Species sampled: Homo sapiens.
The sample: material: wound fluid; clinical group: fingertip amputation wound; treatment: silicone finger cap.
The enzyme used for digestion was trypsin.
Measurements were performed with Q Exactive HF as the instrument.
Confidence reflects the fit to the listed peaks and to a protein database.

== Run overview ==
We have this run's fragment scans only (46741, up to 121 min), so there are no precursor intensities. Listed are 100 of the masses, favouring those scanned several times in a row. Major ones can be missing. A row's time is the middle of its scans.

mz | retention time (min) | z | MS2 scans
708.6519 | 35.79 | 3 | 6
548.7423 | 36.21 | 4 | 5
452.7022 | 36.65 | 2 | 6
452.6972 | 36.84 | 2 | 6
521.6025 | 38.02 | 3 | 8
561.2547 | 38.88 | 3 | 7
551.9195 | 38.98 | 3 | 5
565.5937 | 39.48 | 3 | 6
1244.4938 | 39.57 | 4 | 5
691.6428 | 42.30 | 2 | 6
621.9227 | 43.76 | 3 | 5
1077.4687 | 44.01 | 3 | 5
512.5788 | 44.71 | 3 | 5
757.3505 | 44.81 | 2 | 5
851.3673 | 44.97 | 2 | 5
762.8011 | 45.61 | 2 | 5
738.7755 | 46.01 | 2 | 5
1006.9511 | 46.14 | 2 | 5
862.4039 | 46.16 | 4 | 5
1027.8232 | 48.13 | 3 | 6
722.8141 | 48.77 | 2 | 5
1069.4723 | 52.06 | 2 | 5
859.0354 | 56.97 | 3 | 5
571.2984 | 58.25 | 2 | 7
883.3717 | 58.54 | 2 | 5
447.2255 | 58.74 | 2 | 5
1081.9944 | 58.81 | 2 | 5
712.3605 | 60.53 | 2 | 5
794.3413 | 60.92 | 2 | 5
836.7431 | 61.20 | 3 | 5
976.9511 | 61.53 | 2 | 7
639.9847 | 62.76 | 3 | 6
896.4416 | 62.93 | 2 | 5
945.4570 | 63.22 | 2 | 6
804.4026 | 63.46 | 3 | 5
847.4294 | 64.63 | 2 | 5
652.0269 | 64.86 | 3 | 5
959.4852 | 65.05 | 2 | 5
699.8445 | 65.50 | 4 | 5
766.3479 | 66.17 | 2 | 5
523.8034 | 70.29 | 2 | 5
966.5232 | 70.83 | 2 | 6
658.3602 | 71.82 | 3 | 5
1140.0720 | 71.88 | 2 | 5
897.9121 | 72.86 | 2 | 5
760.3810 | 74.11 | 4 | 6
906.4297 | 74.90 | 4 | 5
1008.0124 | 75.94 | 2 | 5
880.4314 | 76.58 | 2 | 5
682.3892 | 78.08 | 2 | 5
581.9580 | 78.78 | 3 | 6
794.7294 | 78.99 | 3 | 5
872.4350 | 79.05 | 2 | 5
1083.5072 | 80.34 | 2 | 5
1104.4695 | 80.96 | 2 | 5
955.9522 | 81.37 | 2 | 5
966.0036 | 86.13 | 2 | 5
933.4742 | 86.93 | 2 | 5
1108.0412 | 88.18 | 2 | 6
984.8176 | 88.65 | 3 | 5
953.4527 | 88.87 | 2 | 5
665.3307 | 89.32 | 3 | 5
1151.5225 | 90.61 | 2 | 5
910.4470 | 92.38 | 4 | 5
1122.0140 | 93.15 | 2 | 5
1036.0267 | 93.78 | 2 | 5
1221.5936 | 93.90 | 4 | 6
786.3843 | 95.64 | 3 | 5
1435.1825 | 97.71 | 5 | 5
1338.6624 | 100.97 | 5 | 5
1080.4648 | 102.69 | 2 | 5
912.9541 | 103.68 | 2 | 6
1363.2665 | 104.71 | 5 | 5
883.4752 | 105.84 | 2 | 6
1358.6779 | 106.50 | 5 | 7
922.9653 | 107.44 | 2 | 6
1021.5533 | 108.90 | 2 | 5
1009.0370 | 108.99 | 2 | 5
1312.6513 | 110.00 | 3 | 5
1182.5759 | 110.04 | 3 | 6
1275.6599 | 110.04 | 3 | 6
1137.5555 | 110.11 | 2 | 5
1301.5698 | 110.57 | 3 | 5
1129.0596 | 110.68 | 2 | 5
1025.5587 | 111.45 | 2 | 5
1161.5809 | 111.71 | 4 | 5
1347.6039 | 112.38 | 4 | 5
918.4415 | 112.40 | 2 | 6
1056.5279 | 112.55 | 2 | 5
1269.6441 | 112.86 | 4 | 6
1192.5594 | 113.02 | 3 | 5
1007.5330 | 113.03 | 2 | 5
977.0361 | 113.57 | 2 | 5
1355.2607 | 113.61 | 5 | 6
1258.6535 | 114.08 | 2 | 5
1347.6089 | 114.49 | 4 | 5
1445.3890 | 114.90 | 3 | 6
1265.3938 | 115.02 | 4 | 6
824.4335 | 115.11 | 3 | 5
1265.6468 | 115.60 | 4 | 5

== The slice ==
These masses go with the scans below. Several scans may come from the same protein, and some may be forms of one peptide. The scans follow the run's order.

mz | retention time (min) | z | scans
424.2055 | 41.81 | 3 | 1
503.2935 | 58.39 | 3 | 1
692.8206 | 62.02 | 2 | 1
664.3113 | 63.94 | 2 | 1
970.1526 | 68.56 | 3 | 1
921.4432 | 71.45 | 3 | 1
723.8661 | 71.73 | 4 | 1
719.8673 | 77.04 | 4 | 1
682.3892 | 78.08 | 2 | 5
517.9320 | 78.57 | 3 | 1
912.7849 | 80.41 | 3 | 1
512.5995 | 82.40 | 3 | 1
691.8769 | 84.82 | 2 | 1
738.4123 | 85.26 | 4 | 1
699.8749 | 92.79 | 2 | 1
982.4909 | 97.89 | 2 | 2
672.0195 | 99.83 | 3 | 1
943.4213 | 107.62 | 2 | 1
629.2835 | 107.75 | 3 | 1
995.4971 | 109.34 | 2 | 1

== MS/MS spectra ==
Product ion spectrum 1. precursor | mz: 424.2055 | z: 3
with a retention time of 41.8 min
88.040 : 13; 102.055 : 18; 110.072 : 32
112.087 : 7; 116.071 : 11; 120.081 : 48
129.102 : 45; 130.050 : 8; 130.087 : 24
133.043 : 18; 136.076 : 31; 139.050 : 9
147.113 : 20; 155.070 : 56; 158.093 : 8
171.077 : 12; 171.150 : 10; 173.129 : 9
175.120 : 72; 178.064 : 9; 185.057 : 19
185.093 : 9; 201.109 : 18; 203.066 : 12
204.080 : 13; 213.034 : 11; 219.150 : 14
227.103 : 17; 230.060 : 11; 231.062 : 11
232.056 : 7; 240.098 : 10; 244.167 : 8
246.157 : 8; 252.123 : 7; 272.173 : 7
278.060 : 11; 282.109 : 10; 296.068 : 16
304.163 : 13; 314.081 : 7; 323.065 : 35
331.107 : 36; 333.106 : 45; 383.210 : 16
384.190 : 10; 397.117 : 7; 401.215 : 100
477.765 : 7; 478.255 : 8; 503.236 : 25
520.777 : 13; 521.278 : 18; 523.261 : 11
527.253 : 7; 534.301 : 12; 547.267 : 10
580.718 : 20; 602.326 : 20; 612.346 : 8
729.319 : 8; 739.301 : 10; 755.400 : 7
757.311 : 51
Plausible peptides:
#1 (fo)-DSERPSGIPER [45%]
#2 DS(fo)ERPSGIPER [40%]
Same sequence; the site is what is uncertain.
From: Immunoglobulin lambda variable 3-27 (IGLV3-27, P01718) (or a close relative)
Ion assignments under the best match: y1+ = 175.120 | y2+ = 304.163 | y3+ = 401.215 | y3++ = 201.109 | y7+ = 755.400 | y9++ = 520.777 | b2+ = 231.062 | b7+ = 757.311 | y1-NH3+ = 158.093 | y3-H2O+ = 383.210 | y3-NH3+ = 384.190 | b7-H2O+ = 739.301 | a2+ = 203.066 | a7+ = 729.319 | imm D = 88.040 | imm E = 102.055 | imm R-NH3 = 112.087

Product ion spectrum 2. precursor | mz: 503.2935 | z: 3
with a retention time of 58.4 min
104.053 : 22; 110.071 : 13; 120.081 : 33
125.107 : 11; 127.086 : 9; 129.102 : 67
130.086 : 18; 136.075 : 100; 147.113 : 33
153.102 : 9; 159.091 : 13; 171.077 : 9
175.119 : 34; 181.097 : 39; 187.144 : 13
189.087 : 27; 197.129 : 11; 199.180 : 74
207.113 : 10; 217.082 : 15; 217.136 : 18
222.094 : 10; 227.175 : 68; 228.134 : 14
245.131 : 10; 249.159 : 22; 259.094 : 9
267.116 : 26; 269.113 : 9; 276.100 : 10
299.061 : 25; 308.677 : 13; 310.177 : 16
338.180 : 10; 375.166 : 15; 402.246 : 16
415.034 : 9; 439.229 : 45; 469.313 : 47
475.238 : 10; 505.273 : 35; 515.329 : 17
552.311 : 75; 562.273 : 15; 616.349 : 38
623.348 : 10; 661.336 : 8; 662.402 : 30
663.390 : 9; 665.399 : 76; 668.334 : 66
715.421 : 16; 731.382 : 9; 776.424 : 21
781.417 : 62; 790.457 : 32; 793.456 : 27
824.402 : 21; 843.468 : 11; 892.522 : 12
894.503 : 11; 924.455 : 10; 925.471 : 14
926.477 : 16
Plausible peptides:
#1 KIVGAM(ox)VQIITYR [99%]
From: Myeloperoxidase (MPO, P05164)
Ion assignments: y1+ = 175.119 | y2+ = 338.180 | y3+ = 439.229 | y4+ = 552.311 | y5+ = 665.399 | y6+ = 793.456 | y7+ = 892.522 | b5+ = 469.313 | b6+ = 616.349 | b6++ = 308.677 | b7+ = 715.421 | b8+ = 843.468 | y6-NH3+ = 776.424 | internal VGA = 228.134 | internal GAM(ox) = 276.100 | internal M(ox)VQ = 375.166 | imm M = 104.053 | imm Y = 136.075
Probably co-isolated: SEQFINLR, charge 2, m/z 503.77; its peaks: b2+ = 217.082 | y3+ = 402.246 | y4+ = 515.329 | y5+ = 662.402 | y6+ = 790.457

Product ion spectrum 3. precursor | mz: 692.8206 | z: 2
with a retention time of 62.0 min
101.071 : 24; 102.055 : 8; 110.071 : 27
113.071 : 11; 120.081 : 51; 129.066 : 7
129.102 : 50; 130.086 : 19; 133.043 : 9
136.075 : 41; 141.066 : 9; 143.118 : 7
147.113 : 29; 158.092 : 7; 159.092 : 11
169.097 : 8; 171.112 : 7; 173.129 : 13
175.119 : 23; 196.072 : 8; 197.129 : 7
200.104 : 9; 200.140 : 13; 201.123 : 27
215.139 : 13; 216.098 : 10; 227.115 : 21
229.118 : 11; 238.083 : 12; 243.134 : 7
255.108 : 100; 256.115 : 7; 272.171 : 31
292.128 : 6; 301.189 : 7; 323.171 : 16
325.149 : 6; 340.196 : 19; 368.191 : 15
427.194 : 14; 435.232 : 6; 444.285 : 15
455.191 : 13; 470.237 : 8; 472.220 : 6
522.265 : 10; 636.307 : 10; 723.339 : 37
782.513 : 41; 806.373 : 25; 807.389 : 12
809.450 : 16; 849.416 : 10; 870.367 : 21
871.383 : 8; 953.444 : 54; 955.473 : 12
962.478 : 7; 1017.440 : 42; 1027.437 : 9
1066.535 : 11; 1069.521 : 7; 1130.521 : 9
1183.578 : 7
Plausible peptides:
#1 (+26)-NNIFM(ox)SNSYPR [90%]
From: Myeloperoxidase (MPO, P05164)
Ion assignments: y1+ = 175.119 | y2+ = 272.171 | y3+ = 435.232 | y4+ = 522.265 | y5+ = 636.307 | y6+ = 723.339 | y7+ = 870.367 | y8+ = 1017.440 | y9+ = 1130.521 | b1+ = 141.066 | b2+ = 255.108 | b3+ = 368.191 | y1-NH3+ = 158.092 | y7-CH4SO+ = 806.373 | y8-CH4SO+ = 953.444 | b2-NH3+ = 238.083 | a1+ = 113.071 | a2+ = 227.115 | a3+ = 340.196 | imm F = 120.081 | imm Y = 136.075

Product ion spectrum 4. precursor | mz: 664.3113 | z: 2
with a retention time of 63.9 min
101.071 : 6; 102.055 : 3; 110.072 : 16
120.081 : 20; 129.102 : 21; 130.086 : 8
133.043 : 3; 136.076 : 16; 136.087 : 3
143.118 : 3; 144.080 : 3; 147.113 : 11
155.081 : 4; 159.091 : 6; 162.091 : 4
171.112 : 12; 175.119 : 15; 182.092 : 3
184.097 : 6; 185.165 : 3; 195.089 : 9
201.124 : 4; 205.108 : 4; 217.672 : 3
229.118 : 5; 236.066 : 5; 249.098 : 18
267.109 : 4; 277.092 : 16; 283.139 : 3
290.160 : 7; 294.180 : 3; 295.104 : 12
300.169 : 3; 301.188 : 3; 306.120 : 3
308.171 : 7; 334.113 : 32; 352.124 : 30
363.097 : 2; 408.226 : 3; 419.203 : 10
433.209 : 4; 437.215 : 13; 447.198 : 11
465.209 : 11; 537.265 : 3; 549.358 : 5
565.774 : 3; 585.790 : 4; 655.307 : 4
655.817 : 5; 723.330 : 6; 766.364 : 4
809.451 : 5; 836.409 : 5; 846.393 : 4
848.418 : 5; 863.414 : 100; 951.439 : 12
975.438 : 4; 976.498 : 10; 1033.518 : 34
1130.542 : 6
Plausible peptides:
#1 (ac)-DHGLPGYNAWR [75%]
From: Myeloperoxidase (MPO, P05164) (or a close relative), if the peptide is right
Ion assignments: y1+ = 175.119 | y6+ = 766.364 | y7+ = 863.414 | y8+ = 976.498 | y9+ = 1033.518 | y10++ = 585.790 | b2+ = 295.104 | b3+ = 352.124 | b4+ = 465.209 | y7-NH3+ = 846.393 | b2-H2O+ = 277.092 | b3-H2O+ = 334.113 | b4-H2O+ = 447.198 | a2+ = 267.109 | a4+ = 437.215 | parent-H2O++ = 655.307 | internal GL-CO = 143.118 | internal PG = 155.081 | internal GL = 171.112 | internal HG = 195.089 | internal HGL = 308.171 | imm H = 110.072 | imm Y = 136.076 | imm W = 159.091

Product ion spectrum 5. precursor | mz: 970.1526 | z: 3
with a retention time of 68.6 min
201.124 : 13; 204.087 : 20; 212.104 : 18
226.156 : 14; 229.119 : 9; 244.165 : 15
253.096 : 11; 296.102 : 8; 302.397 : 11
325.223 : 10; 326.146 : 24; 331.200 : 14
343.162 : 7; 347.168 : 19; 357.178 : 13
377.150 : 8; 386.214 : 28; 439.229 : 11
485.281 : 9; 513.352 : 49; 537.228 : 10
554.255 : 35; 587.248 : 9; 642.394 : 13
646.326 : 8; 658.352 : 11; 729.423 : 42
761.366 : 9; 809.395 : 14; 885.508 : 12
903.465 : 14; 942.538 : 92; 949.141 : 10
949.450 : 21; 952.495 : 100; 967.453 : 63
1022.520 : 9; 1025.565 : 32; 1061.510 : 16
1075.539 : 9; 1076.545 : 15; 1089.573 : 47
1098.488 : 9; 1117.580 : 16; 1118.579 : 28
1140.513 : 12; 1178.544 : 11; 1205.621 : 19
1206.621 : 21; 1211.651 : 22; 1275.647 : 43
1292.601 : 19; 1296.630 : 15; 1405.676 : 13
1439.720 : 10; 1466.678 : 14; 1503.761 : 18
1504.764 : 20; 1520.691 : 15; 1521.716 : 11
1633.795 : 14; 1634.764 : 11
Plausible peptides:
#1 KLM(ox)EQYGTPNNIDIWM(ox)GGVSEPLKR [99%]
From: Myeloperoxidase (MPO, P05164)
Ion assignments: y4+ = 513.352 | y5+ = 642.394 | y6+ = 729.423 | y8+ = 885.508 | y9+ = 942.538 | y10+ = 1089.573 | y11+ = 1275.647 | y13+ = 1503.761 | b5+ = 646.326 | b6+ = 809.395 | b8+ = 967.453 | b10+ = 1178.544 | b11+ = 1292.601 | b12+ = 1405.676 | b13+ = 1520.691 | b14+ = 1633.795 | y11-CH4SO+ = 1211.651 | b3-CH4SO+ = 325.223 | b8-H2O+ = 949.450 | internal PNN = 326.146 | internal NID = 343.162 | internal PNNI = 439.229 | internal PNNID = 554.255 | y13+ isotope = 1504.764

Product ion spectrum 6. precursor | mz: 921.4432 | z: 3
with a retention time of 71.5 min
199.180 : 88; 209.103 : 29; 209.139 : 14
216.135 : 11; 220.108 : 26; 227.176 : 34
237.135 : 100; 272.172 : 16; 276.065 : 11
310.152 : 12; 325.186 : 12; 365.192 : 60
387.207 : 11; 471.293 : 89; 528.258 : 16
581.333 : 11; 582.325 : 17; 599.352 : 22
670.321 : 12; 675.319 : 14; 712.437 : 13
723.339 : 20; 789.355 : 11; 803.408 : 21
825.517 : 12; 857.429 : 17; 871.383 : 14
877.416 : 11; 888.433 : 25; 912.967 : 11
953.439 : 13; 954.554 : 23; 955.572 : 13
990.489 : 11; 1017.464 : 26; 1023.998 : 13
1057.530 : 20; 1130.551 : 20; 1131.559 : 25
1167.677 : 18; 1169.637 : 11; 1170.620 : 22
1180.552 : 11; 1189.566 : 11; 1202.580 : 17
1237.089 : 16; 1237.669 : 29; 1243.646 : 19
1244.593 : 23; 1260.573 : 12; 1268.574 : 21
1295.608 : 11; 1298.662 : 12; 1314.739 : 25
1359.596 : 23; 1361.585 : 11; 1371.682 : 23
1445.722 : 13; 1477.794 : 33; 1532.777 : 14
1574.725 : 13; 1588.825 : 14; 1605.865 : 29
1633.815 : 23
Plausible peptides:
#1 IIC(cam)DNTGITTVSKN(deam)NIFM(ox)SNSYPR [80%]
#2 IIC(cam)DNTGITTVSKNN(deam)IFM(ox)SNSYPR [10%]
Same sequence; the site is what is uncertain.
From: Myeloperoxidase (MPO, P05164)
Ion assignments under the best match: y2+ = 272.172 | y6+ = 723.339 | y8+ = 1017.464 | y9+ = 1130.551 | y10+ = 1244.593 | y11+ = 1359.596 | y13+ = 1574.725 | y22++ = 1268.574 | b2+ = 227.176 | b3+ = 387.207 | y11-CH4SO+ = 1295.608 | b22-H2O++ = 1237.089 | a2+ = 199.180 | y9+ isotope = 1131.559

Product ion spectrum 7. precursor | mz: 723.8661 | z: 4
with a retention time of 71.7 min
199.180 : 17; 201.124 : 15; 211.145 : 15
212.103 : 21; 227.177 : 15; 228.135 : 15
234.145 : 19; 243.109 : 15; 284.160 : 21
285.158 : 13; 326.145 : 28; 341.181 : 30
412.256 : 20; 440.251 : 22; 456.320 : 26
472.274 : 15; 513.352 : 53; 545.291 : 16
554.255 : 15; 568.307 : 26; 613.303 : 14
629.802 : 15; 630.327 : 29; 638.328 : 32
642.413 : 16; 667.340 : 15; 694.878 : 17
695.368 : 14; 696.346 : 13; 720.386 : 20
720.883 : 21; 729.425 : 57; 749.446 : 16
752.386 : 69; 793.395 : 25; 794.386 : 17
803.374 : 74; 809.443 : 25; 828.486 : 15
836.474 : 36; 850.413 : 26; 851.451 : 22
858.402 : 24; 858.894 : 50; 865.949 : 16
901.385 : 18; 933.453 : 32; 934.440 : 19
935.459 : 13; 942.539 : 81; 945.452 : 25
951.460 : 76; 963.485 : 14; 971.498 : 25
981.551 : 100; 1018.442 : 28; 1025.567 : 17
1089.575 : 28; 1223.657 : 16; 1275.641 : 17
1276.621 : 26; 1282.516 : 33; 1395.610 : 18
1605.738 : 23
Against scan 5, this peptide measures about 16.00 Da lighter. The peaks in common include that scan's y4+, y6+, y9+, y10+ and y11+. Moved by the same mass: scan 5's b5+ to 630.327, b6+ to 793.395, b8+ to 951.460.
Plausible peptides:
#1 KLMEQYGTPNNIDIWM(ox)GGVSEPLKR [99%]
From: Myeloperoxidase (MPO, P05164)
Ion assignments: y4+ = 513.352 | y6+ = 729.425 | y7+ = 828.486 | y9+ = 942.539 | y10+ = 1089.575 | y10++ = 545.291 | y11+ = 1275.641 | y11++ = 638.328 | y12++ = 694.878 | y13++ = 752.386 | y15++ = 865.949 | y17++ = 971.498 | b5+ = 630.327 | b6+ = 793.395 | b7+ = 850.413 | b8+ = 951.460 | y13-CH4SO++ = 720.386 | b5-NH3+ = 613.303 | b8-H2O+ = 933.453 | b8-NH3+ = 934.440 | b11-H2O++ = 629.802 | internal PL = 211.145 | internal PN = 212.103 | internal NI = 228.135 | internal PNN = 326.145 | internal PNNID = 554.255 | internal PNNIDI = 667.340 | y13-CH4SO++ isotope = 720.883

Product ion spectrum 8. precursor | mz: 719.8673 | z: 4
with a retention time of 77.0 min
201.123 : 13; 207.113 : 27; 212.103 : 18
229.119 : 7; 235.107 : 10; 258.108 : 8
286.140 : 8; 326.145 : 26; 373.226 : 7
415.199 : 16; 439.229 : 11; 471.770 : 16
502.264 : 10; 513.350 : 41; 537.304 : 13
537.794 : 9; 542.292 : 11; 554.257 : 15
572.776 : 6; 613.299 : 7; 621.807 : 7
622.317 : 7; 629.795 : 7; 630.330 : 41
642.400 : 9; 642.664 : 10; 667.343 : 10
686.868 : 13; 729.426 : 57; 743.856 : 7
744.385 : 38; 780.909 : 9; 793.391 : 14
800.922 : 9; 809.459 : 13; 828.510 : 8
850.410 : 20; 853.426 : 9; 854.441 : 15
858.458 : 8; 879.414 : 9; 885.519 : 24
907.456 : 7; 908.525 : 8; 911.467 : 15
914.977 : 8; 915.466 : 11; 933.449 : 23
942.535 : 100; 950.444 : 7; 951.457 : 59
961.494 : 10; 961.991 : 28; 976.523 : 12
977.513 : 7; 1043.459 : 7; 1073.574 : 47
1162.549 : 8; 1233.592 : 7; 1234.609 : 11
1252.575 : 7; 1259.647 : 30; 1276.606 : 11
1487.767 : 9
Against scan 7, the neutral mass is about 16.00 Da lighter. Shared peaks include scan 7's b5+, b6+, b7+, b8+, y4+, y6+ and y9+. Shifted by that mass, divided by the ion's charge: that scan's y10+ to 1073.574, y11+ to 1259.647, y12++ to 686.868, y13++ to 744.385.
Plausible peptides:
#1 KLMEQYGTPNNIDIWMGGVSEPLKR [99%]
From: Myeloperoxidase (MPO, P05164)
Ion assignments: y4+ = 513.350 | y5+ = 642.400 | y6+ = 729.426 | y8+ = 885.519 | y9+ = 942.535 | y9++ = 471.770 | y10+ = 1073.574 | y11+ = 1259.647 | y12++ = 686.868 | y13+ = 1487.767 | y13++ = 744.385 | y14++ = 800.922 | y16++ = 914.977 | y17+++ = 642.664 | b3+ = 373.226 | b4+ = 502.264 | b5+ = 630.330 | b6+ = 793.391 | b7+ = 850.410 | b8+ = 951.457 | b10+ = 1162.549 | b11+ = 1276.606 | y11-NH3++ = 621.807 | b5-NH3+ = 613.299 | b8-H2O+ = 933.449 | b10-H2O++ = 572.776 | b11-H2O++ = 629.795 | b13-H2O++ = 743.856 | internal ID-CO = 201.123 | internal PN = 212.103 | internal ID = 229.119 | internal EQ = 258.108 | internal PNN = 326.145 | internal DIW = 415.199 | internal PNNI = 439.229 | internal PNNID = 554.257 | internal PNNIDI = 667.343

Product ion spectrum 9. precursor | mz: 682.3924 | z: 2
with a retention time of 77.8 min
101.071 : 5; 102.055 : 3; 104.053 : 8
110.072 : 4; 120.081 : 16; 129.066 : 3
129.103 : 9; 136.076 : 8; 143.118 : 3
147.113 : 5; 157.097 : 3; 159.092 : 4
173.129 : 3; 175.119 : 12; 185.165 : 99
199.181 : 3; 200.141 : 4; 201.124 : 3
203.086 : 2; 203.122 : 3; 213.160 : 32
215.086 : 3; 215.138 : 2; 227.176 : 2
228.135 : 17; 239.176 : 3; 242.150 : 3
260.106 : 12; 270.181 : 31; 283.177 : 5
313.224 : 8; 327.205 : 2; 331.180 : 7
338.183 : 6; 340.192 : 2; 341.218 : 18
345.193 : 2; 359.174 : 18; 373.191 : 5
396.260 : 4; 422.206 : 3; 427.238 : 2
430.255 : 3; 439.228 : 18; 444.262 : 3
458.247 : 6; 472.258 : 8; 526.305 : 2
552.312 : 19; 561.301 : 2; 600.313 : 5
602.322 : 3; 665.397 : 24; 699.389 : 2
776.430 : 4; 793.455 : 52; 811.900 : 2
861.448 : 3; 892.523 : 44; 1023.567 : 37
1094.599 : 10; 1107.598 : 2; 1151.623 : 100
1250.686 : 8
Against scan 2, this peptide measures about 144.09 Da lighter. Shared peaks include that scan's y1+, y2+, y3+, y4+, y5+, y6+ and y7+. Shifted by that mass: scan 2's b6+ to 472.258 (b5+ here), b8+ to 699.389 (b7+ here).
Plausible peptides:
#1 IVGAMVQIITYR [99%]
From: Myeloperoxidase (MPO, P05164)
Ion assignments: y1+ = 175.119 | y2+ = 338.183 | y3+ = 439.228 | y4+ = 552.312 | y5+ = 665.397 | y6+ = 793.455 | y7+ = 892.523 | y8+ = 1023.567 | y9+ = 1094.599 | y10+ = 1151.623 | y11+ = 1250.686 | b2+ = 213.160 | b3+ = 270.181 | b4+ = 341.218 | b5+ = 472.258 | b7+ = 699.389 | y3-NH3+ = 422.206 | y6-NH3+ = 776.430 | a2+ = 185.165 | a4+ = 313.224 | a5+ = 444.262 | internal GA = 129.066 | internal VG-CO = 129.103 | internal VG = 157.097 | internal II-CO = 199.181 | internal VQ-CO = 200.141 | internal AM = 203.086 | internal IT = 215.138 | internal II = 227.176 | internal VQ = 228.135 | internal QI = 242.150 | internal GAM = 260.106 | internal MVQ = 359.174 | imm Q = 101.071 | imm M = 104.053 | imm Y = 136.076

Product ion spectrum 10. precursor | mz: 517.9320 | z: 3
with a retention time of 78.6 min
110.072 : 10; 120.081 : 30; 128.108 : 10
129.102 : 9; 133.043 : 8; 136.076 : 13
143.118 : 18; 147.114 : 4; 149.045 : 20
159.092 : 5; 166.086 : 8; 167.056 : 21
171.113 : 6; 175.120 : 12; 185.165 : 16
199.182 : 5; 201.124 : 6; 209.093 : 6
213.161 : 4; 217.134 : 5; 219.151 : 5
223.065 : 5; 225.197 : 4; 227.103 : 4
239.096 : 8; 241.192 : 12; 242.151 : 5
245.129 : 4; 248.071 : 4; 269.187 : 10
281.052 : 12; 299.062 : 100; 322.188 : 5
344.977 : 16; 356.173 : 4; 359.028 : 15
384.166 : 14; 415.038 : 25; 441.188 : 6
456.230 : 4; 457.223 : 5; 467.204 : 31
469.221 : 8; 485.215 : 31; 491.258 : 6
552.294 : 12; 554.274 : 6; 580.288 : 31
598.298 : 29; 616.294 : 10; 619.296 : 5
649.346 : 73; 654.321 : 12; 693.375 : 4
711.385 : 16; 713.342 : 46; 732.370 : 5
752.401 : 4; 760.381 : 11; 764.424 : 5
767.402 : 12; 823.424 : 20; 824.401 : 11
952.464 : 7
Plausible peptides:
#1 (+26)-YGHTLIQPFM(ox)FR [85%]
From: Myeloperoxidase (MPO, P05164)
Ion assignments: y1+ = 175.120 | y2+ = 322.188 | y3+ = 469.221 | y4+ = 616.294 | y5+ = 713.342 | b3+ = 384.166 | b4+ = 485.215 | b5+ = 598.298 | b6+ = 711.385 | y4-CH4SO+ = 552.294 | y5-CH4SO+ = 649.346 | b4-H2O+ = 467.204 | b5-H2O+ = 580.288 | b6-H2O+ = 693.375 | a3+ = 356.173 | a4+ = 457.223 | imm H = 110.072 | imm F = 120.081 | imm Y = 136.076

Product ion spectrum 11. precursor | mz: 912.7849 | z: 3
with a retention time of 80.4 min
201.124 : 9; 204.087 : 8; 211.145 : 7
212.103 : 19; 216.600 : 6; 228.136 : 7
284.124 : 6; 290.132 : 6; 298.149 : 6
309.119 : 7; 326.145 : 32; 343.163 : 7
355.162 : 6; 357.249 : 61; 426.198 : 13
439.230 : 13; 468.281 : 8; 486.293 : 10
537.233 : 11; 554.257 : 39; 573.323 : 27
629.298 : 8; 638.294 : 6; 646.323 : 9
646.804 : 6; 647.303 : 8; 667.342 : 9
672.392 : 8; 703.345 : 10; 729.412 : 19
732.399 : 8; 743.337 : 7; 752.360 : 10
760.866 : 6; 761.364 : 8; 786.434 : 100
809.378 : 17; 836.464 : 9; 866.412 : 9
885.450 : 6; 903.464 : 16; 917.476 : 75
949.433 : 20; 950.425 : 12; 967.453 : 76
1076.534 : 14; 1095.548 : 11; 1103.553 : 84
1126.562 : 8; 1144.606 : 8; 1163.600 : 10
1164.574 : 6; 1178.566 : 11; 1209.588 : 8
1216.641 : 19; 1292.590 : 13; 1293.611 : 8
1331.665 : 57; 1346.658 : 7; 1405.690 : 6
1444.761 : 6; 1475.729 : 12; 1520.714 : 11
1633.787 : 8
Against scan 7, this peptide measures about 156.10 Da lighter. Moved by the same mass: that scan's y4+ to 357.249 (y3+ here), y6+ to 573.323 (y5+ here), y7+ to 672.392 (y6+ here), y9+ to 786.434 (y8+ here).
Plausible peptides:
#1 KLM(ox)EQYGTPNNIDIWMGGVSEPLK [99%]
From: Myeloperoxidase (MPO, P05164)
Ion assignments: y3+ = 357.249 | y4+ = 486.293 | y5+ = 573.323 | y6+ = 672.392 | y7+ = 729.412 | y8+ = 786.434 | y9+ = 917.476 | y10+ = 1103.553 | y11+ = 1216.641 | y12+ = 1331.665 | y13+ = 1444.761 | y16++ = 885.450 | b5+ = 646.323 | b6+ = 809.378 | b7+ = 866.412 | b8+ = 967.453 | b10+ = 1178.566 | b11+ = 1292.590 | b11++ = 646.804 | b12+ = 1405.690 | b12++ = 703.345 | b13+ = 1520.714 | b13++ = 760.866 | b14+ = 1633.787 | y4-H2O+ = 468.281 | b5-NH3+ = 629.298 | b8-H2O+ = 949.433 | b8-NH3+ = 950.425 | b11-NH3++ = 638.294 | internal PL = 211.145 | internal PN = 212.103 | internal NI = 228.136 | internal PNN = 326.145 | internal NID = 343.163 | internal PNNI = 439.230 | internal PNNID = 554.257 | internal PNNIDI = 667.342 | b11++ isotope = 647.303 | b13++ isotope = 761.364

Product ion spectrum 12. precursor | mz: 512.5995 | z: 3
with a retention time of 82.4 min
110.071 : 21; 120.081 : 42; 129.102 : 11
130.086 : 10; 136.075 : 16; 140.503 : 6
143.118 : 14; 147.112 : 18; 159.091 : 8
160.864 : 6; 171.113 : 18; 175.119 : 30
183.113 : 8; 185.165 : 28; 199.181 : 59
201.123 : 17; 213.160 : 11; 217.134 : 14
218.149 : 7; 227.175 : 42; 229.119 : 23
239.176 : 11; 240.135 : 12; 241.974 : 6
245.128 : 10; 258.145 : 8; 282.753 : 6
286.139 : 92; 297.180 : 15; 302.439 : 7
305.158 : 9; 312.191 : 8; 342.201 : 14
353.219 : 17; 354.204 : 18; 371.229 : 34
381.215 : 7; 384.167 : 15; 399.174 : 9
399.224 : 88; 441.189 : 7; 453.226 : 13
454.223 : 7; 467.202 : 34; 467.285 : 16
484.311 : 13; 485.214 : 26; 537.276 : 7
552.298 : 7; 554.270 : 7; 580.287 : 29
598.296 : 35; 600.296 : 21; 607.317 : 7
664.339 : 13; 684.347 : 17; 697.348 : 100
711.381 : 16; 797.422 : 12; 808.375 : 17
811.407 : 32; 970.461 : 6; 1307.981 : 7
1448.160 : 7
Against scan 10, this peptide measures about 16.00 Da lighter. Shared peaks include scan 10's b3+, b4+, b5+, b6+ and y1+. Moved by the same mass: scan 10's y3+ to 453.226, y4+ to 600.296, y5+ to 697.348.
Plausible peptides:
#1 (+26)-YGHTLIQPFMFR [85%]
From: Myeloperoxidase (MPO, P05164)
Ion assignments: y1+ = 175.119 | y3+ = 453.226 | y4+ = 600.296 | y5+ = 697.348 | b3+ = 384.167 | b4+ = 485.214 | b5+ = 598.296 | b6+ = 711.381 | y2-NH3+ = 305.158 | y6-NH3+ = 808.375 | b4-H2O+ = 467.202 | b5-H2O+ = 580.287 | imm H = 110.071 | imm F = 120.081 | imm Y = 136.075

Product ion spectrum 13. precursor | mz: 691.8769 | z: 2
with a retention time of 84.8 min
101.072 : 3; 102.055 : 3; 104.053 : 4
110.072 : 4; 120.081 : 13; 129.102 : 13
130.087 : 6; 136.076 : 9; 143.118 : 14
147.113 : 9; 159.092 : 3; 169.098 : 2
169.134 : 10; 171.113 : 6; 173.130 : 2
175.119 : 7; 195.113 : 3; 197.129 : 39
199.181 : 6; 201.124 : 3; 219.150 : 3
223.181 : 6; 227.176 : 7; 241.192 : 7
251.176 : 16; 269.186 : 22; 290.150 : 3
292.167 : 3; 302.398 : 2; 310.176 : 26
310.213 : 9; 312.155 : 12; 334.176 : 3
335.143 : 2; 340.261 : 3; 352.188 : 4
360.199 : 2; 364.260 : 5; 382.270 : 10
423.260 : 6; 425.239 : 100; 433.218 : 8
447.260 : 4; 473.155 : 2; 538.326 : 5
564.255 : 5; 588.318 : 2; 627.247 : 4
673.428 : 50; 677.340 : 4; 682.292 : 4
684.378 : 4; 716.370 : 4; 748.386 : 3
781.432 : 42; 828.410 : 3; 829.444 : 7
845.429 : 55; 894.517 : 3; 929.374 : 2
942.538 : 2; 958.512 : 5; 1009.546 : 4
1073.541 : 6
Plausible peptides:
#1 (+26)-IGLDLPALNM(ox)QR [90%]
From: Myeloperoxidase (MPO, P05164)
Ion assignments: y1+ = 175.119 | y4+ = 564.255 | y5+ = 677.340 | y7+ = 845.429 | y8+ = 958.512 | y9+ = 1073.541 | b2+ = 197.129 | b3+ = 310.213 | b4+ = 425.239 | b5+ = 538.326 | y6-CH4SO+ = 684.378 | y7-CH4SO+ = 781.432 | y7-NH3+ = 828.410 | y8-CH4SO+ = 894.517 | y9-CH4SO+ = 1009.546 | a2+ = 169.134 | imm Q = 101.072 | imm M = 104.053

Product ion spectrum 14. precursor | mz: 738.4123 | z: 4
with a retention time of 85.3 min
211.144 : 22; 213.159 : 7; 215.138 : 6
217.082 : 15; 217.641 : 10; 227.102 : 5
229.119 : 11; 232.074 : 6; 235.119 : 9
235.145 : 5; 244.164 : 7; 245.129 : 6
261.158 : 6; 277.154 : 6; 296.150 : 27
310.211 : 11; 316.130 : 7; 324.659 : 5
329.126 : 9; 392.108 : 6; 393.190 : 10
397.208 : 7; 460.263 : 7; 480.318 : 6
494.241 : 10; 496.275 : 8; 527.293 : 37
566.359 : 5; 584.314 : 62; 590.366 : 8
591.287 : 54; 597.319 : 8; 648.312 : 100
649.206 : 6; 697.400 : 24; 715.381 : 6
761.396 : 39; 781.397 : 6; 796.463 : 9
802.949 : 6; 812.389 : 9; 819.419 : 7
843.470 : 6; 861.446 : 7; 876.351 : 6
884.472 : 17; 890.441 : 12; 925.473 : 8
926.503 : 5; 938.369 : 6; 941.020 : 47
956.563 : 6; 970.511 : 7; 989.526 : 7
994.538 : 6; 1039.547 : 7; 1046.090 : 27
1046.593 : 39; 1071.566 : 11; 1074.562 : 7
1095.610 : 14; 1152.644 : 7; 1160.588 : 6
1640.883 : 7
Plausible peptides:
#1 KIVGAM(ox)VQIITYRDYLPLVLGPTAM(ox)R [90%]
From: Myeloperoxidase (MPO, P05164)
Ion assignments: y3+ = 393.190 | y4+ = 494.241 | y5+ = 591.287 | y5++ = 296.150 | y6+ = 648.312 | y6++ = 324.659 | y7+ = 761.396 | b8+ = 843.470 | b9+ = 956.563 | b14++ = 802.949 | b15++ = 884.472 | b16++ = 941.020 | b17++ = 989.526 | b18++ = 1046.090 | b19++ = 1095.610 | y6-CH4SO+ = 584.314 | y8-CH4SO+ = 796.463 | y10-NH3++ = 527.293 | b7-H2O+ = 697.400 | internal LP = 211.144 | internal IV = 213.159 | internal IT = 215.138 | internal YL = 277.154 | internal PLV = 310.211 | internal PLVLG = 480.318 | b18++ isotope = 1046.593

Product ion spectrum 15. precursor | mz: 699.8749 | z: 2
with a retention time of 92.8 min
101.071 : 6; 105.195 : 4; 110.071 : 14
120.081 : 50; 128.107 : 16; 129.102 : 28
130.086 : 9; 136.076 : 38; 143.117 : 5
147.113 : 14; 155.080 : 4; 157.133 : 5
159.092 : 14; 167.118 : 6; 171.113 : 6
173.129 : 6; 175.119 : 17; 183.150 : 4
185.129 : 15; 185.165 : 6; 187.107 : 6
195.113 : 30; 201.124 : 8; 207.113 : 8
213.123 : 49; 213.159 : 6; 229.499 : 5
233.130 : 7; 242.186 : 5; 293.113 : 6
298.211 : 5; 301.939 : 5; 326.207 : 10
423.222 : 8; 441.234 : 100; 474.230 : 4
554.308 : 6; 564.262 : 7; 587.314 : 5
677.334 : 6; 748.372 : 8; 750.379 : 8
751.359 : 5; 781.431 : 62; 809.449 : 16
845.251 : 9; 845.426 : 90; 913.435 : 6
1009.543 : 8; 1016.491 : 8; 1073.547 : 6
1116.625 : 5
Relative to scan 13, this peptide measures about 16.00 Da heavier. Recurring here: that scan's y1+, y4+, y5+, y7+ and y9+. Moved by the same mass: scan 13's b2+ to 213.123, b3+ to 326.207, b4+ to 441.234.
Plausible peptides:
#1 (ac)-IGLDLPALNM(ox)QR [85%]
From: Myeloperoxidase (MPO, P05164)
Ion assignments: y1+ = 175.119 | y4+ = 564.262 | y5+ = 677.334 | y6+ = 748.372 | y7+ = 845.426 | y7++ = 423.222 | y9+ = 1073.547 | b2+ = 213.123 | b3+ = 326.207 | b4+ = 441.234 | b5+ = 554.308 | y7-CH4SO+ = 781.431 | y9-CH4SO+ = 1009.543 | b2-H2O+ = 195.113 | a1+ = 128.107 | a2+ = 185.129 | a3+ = 298.211 | internal GL-CO = 143.117 | internal GL = 171.113 | imm Q = 101.071

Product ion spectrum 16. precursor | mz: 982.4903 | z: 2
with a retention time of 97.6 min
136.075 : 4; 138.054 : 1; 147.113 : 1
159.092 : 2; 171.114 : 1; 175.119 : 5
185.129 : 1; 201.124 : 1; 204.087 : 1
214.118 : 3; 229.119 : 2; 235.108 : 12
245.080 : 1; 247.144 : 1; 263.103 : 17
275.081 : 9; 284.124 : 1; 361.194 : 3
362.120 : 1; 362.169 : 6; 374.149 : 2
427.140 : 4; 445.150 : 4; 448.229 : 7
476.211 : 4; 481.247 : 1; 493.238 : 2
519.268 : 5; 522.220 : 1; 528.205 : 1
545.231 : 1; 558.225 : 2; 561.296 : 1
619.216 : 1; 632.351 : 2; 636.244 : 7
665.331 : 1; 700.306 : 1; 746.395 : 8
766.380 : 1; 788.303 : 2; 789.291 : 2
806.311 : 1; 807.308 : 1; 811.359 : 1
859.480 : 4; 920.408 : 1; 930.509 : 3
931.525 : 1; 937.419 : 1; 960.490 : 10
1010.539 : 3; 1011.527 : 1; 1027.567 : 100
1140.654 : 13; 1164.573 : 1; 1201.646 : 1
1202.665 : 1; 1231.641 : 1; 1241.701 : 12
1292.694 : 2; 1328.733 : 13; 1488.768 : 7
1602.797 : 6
Plausible peptides:
#1 DFVNC(cam)STLPALNLASWR [99%]
From: Myeloperoxidase (MPO, P05164)
Ion assignments: y1+ = 175.119 | y2+ = 361.194 | y3+ = 448.229 | y4+ = 519.268 | y5+ = 632.351 | y6+ = 746.395 | y7+ = 859.480 | y8+ = 930.509 | y9+ = 1027.567 | y10+ = 1140.654 | y11+ = 1241.701 | y12+ = 1328.733 | y13+ = 1488.768 | y14+ = 1602.797 | b2+ = 263.103 | b3+ = 362.169 | b4+ = 476.211 | b5+ = 636.244 | b8+ = 937.419 | y9-NH3+ = 1010.539 | b5-NH3+ = 619.216 | b7-H2O+ = 806.311 | a2+ = 235.108 | internal AL = 185.129 | internal VN = 214.118 | internal FV = 247.144 | internal NC(cam) = 275.081 | internal VNC(cam) = 374.149 | imm W = 159.092

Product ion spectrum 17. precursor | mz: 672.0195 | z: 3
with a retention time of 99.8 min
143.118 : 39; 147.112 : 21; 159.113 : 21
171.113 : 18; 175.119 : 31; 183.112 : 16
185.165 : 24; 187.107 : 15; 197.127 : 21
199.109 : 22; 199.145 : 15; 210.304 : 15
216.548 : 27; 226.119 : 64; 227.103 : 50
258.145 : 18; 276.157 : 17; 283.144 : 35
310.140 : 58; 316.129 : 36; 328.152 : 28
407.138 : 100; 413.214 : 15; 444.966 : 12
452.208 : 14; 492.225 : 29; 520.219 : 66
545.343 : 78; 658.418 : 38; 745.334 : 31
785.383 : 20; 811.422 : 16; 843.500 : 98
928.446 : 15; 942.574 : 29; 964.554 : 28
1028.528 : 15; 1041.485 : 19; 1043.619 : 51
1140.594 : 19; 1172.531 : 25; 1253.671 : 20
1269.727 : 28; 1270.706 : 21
Plausible peptides:
#1 (ac)-FC(cam)GLPQPETVGQLGTVLR [90%]
From: Myeloperoxidase (MPO, P05164)
Ion assignments: y1+ = 175.119 | y5+ = 545.343 | y6+ = 658.418 | y8+ = 843.500 | y9+ = 942.574 | y10+ = 1043.619 | y12+ = 1269.727 | b3+ = 407.138 | b4+ = 520.219 | b6+ = 745.334 | a4+ = 492.225 | internal TVG = 258.145 | internal PET-H2O = 310.140 | internal PET = 328.152

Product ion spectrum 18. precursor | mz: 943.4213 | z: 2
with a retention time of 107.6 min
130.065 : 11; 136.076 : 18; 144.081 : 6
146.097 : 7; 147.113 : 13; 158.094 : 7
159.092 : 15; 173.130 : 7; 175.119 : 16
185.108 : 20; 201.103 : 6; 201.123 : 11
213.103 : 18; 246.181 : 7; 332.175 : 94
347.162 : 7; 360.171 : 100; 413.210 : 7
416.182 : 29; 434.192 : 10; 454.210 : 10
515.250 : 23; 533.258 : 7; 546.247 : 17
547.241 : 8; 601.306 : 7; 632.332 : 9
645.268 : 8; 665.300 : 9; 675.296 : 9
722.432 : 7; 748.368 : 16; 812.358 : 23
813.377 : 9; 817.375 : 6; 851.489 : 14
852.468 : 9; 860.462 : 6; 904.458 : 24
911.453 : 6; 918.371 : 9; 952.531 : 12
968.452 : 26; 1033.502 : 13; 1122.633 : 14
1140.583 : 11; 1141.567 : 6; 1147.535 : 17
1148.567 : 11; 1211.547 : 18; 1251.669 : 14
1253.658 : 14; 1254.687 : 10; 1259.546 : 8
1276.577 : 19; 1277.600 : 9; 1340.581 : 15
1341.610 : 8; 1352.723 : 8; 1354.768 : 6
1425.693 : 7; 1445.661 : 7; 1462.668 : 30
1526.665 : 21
Plausible peptides:
#1 (+26)-FWWENEGVFSM(ox)QQR [85%]
From: Myeloperoxidase (MPO, P05164)
Ion assignments: y1+ = 175.119 | y5+ = 665.300 | y6+ = 812.358 | y7+ = 911.453 | y8+ = 968.452 | y10+ = 1211.547 | y11+ = 1340.581 | y12+ = 1526.665 | b2+ = 360.171 | b3+ = 546.247 | b4+ = 675.296 | b6+ = 918.371 | y1-NH3+ = 158.094 | y5-CH4SO+ = 601.306 | y6-CH4SO+ = 748.368 | y8-CH4SO+ = 904.458 | y9-CH4SO+ = 1033.502 | y12-CH4SO+ = 1462.668 | a1+ = 146.097 | a2+ = 332.175 | imm W = 159.092

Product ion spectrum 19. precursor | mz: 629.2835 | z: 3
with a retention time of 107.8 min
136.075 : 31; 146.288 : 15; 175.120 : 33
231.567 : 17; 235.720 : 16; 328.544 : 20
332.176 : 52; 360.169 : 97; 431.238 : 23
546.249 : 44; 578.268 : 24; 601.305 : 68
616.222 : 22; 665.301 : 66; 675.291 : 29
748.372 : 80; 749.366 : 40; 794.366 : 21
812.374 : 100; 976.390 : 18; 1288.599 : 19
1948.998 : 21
Same neutral mass as scan 18, in a different charge state and at about the same time. Recurring here: scan 18's b2+, b3+, b4+, y1+, y5+ and y6+.
Plausible peptides:
#1 (+26)-FWWENEGVFSM(ox)QQR [90%]
From: Myeloperoxidase (MPO, P05164)
Ion assignments: y1+ = 175.120 | y3+ = 431.238 | y4+ = 578.268 | y5+ = 665.301 | y6+ = 812.374 | b2+ = 360.169 | b3+ = 546.249 | b4+ = 675.291 | y5-CH4SO+ = 601.305 | y6-CH4SO+ = 748.372 | y6-H2O+ = 794.366 | a2+ = 332.176

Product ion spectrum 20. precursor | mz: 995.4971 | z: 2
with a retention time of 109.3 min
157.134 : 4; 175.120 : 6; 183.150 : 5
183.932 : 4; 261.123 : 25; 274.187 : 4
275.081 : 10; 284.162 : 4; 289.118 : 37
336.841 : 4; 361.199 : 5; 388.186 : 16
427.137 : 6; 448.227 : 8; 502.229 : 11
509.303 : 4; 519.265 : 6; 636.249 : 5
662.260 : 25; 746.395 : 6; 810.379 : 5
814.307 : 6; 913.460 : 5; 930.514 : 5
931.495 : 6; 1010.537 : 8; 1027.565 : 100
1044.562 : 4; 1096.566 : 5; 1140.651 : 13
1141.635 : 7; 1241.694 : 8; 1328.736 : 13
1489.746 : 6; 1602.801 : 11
Compared with scan 16, this peptide measures about 26.01 Da heavier. The peaks in common include that scan's y4+, y6+, y8+, y9+, y10+, y11+, y12+ and y14+. Moved by the same mass: scan 16's b2+ to 289.118, b3+ to 388.186, b4+ to 502.229, b5+ to 662.260.
Plausible peptides:
#1 (+26)-DFVNC(cam)STLPALNLASWR [90%]
From: Myeloperoxidase (MPO, P05164)
Ion assignments: y1+ = 175.120 | y2+ = 361.199 | y3+ = 448.227 | y4+ = 519.265 | y6+ = 746.395 | y8+ = 930.514 | y9+ = 1027.565 | y10+ = 1140.651 | y11+ = 1241.694 | y12+ = 1328.736 | y14+ = 1602.801 | b2+ = 289.118 | b3+ = 388.186 | b4+ = 502.229 | b5+ = 662.260 | y9-NH3+ = 1010.537 | a2+ = 261.123 | internal NC(cam) = 275.081 | internal PALNL = 509.303

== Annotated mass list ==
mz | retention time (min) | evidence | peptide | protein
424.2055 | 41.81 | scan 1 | (fo)-DSERPSGIPER (site uncertain) | IGLV3-27 (or a close relative)
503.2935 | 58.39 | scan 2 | KIVGAM(ox)VQIITYR | MPO
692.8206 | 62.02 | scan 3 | (+26)-NNIFM(ox)SNSYPR | MPO
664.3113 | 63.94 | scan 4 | (ac)-DHGLPGYNAWR (uncertain) | MPO (or a close relative), if the peptide is right
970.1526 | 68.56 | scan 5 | KLM(ox)EQYGTPNNIDIWM(ox)GGVSEPLKR | MPO
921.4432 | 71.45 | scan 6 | IIC(cam)DNTGITTVSKN(deam)NIFM(ox)SNSYPR (site uncertain) | MPO
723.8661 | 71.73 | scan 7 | KLMEQYGTPNNIDIWM(ox)GGVSEPLKR | MPO
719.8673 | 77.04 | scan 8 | KLMEQYGTPNNIDIWMGGVSEPLKR | MPO
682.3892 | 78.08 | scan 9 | IVGAMVQIITYR | MPO
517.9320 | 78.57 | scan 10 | (+26)-YGHTLIQPFM(ox)FR | MPO
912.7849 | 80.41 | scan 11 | KLM(ox)EQYGTPNNIDIWMGGVSEPLK | MPO
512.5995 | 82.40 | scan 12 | (+26)-YGHTLIQPFMFR | MPO
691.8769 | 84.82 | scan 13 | (+26)-IGLDLPALNM(ox)QR | MPO
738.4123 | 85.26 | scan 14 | KIVGAM(ox)VQIITYRDYLPLVLGPTAM(ox)R | MPO
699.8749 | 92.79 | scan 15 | (ac)-IGLDLPALNM(ox)QR | MPO
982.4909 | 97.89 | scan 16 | DFVNC(cam)STLPALNLASWR | MPO
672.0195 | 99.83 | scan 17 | (ac)-FC(cam)GLPQPETVGQLGTVLR | MPO
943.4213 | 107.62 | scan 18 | (+26)-FWWENEGVFSM(ox)QQR | MPO
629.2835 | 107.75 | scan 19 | (+26)-FWWENEGVFSM(ox)QQR | MPO
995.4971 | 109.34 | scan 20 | (+26)-DFVNC(cam)STLPALNLASWR | MPO

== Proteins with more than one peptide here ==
- Scans 2, 3, 5, 6, 7, 8, 9, 10, 11, 12, 13, 14, 15, 16, 17, 18, 19 and 20: 12 peptides of Myeloperoxidase (MPO, P05164). These scans cover residues 448-473, 500-511, 579-590, 605-622, 629-653, 678-691 and 702-742 of its 745 residues. Scan 4 may belong here too.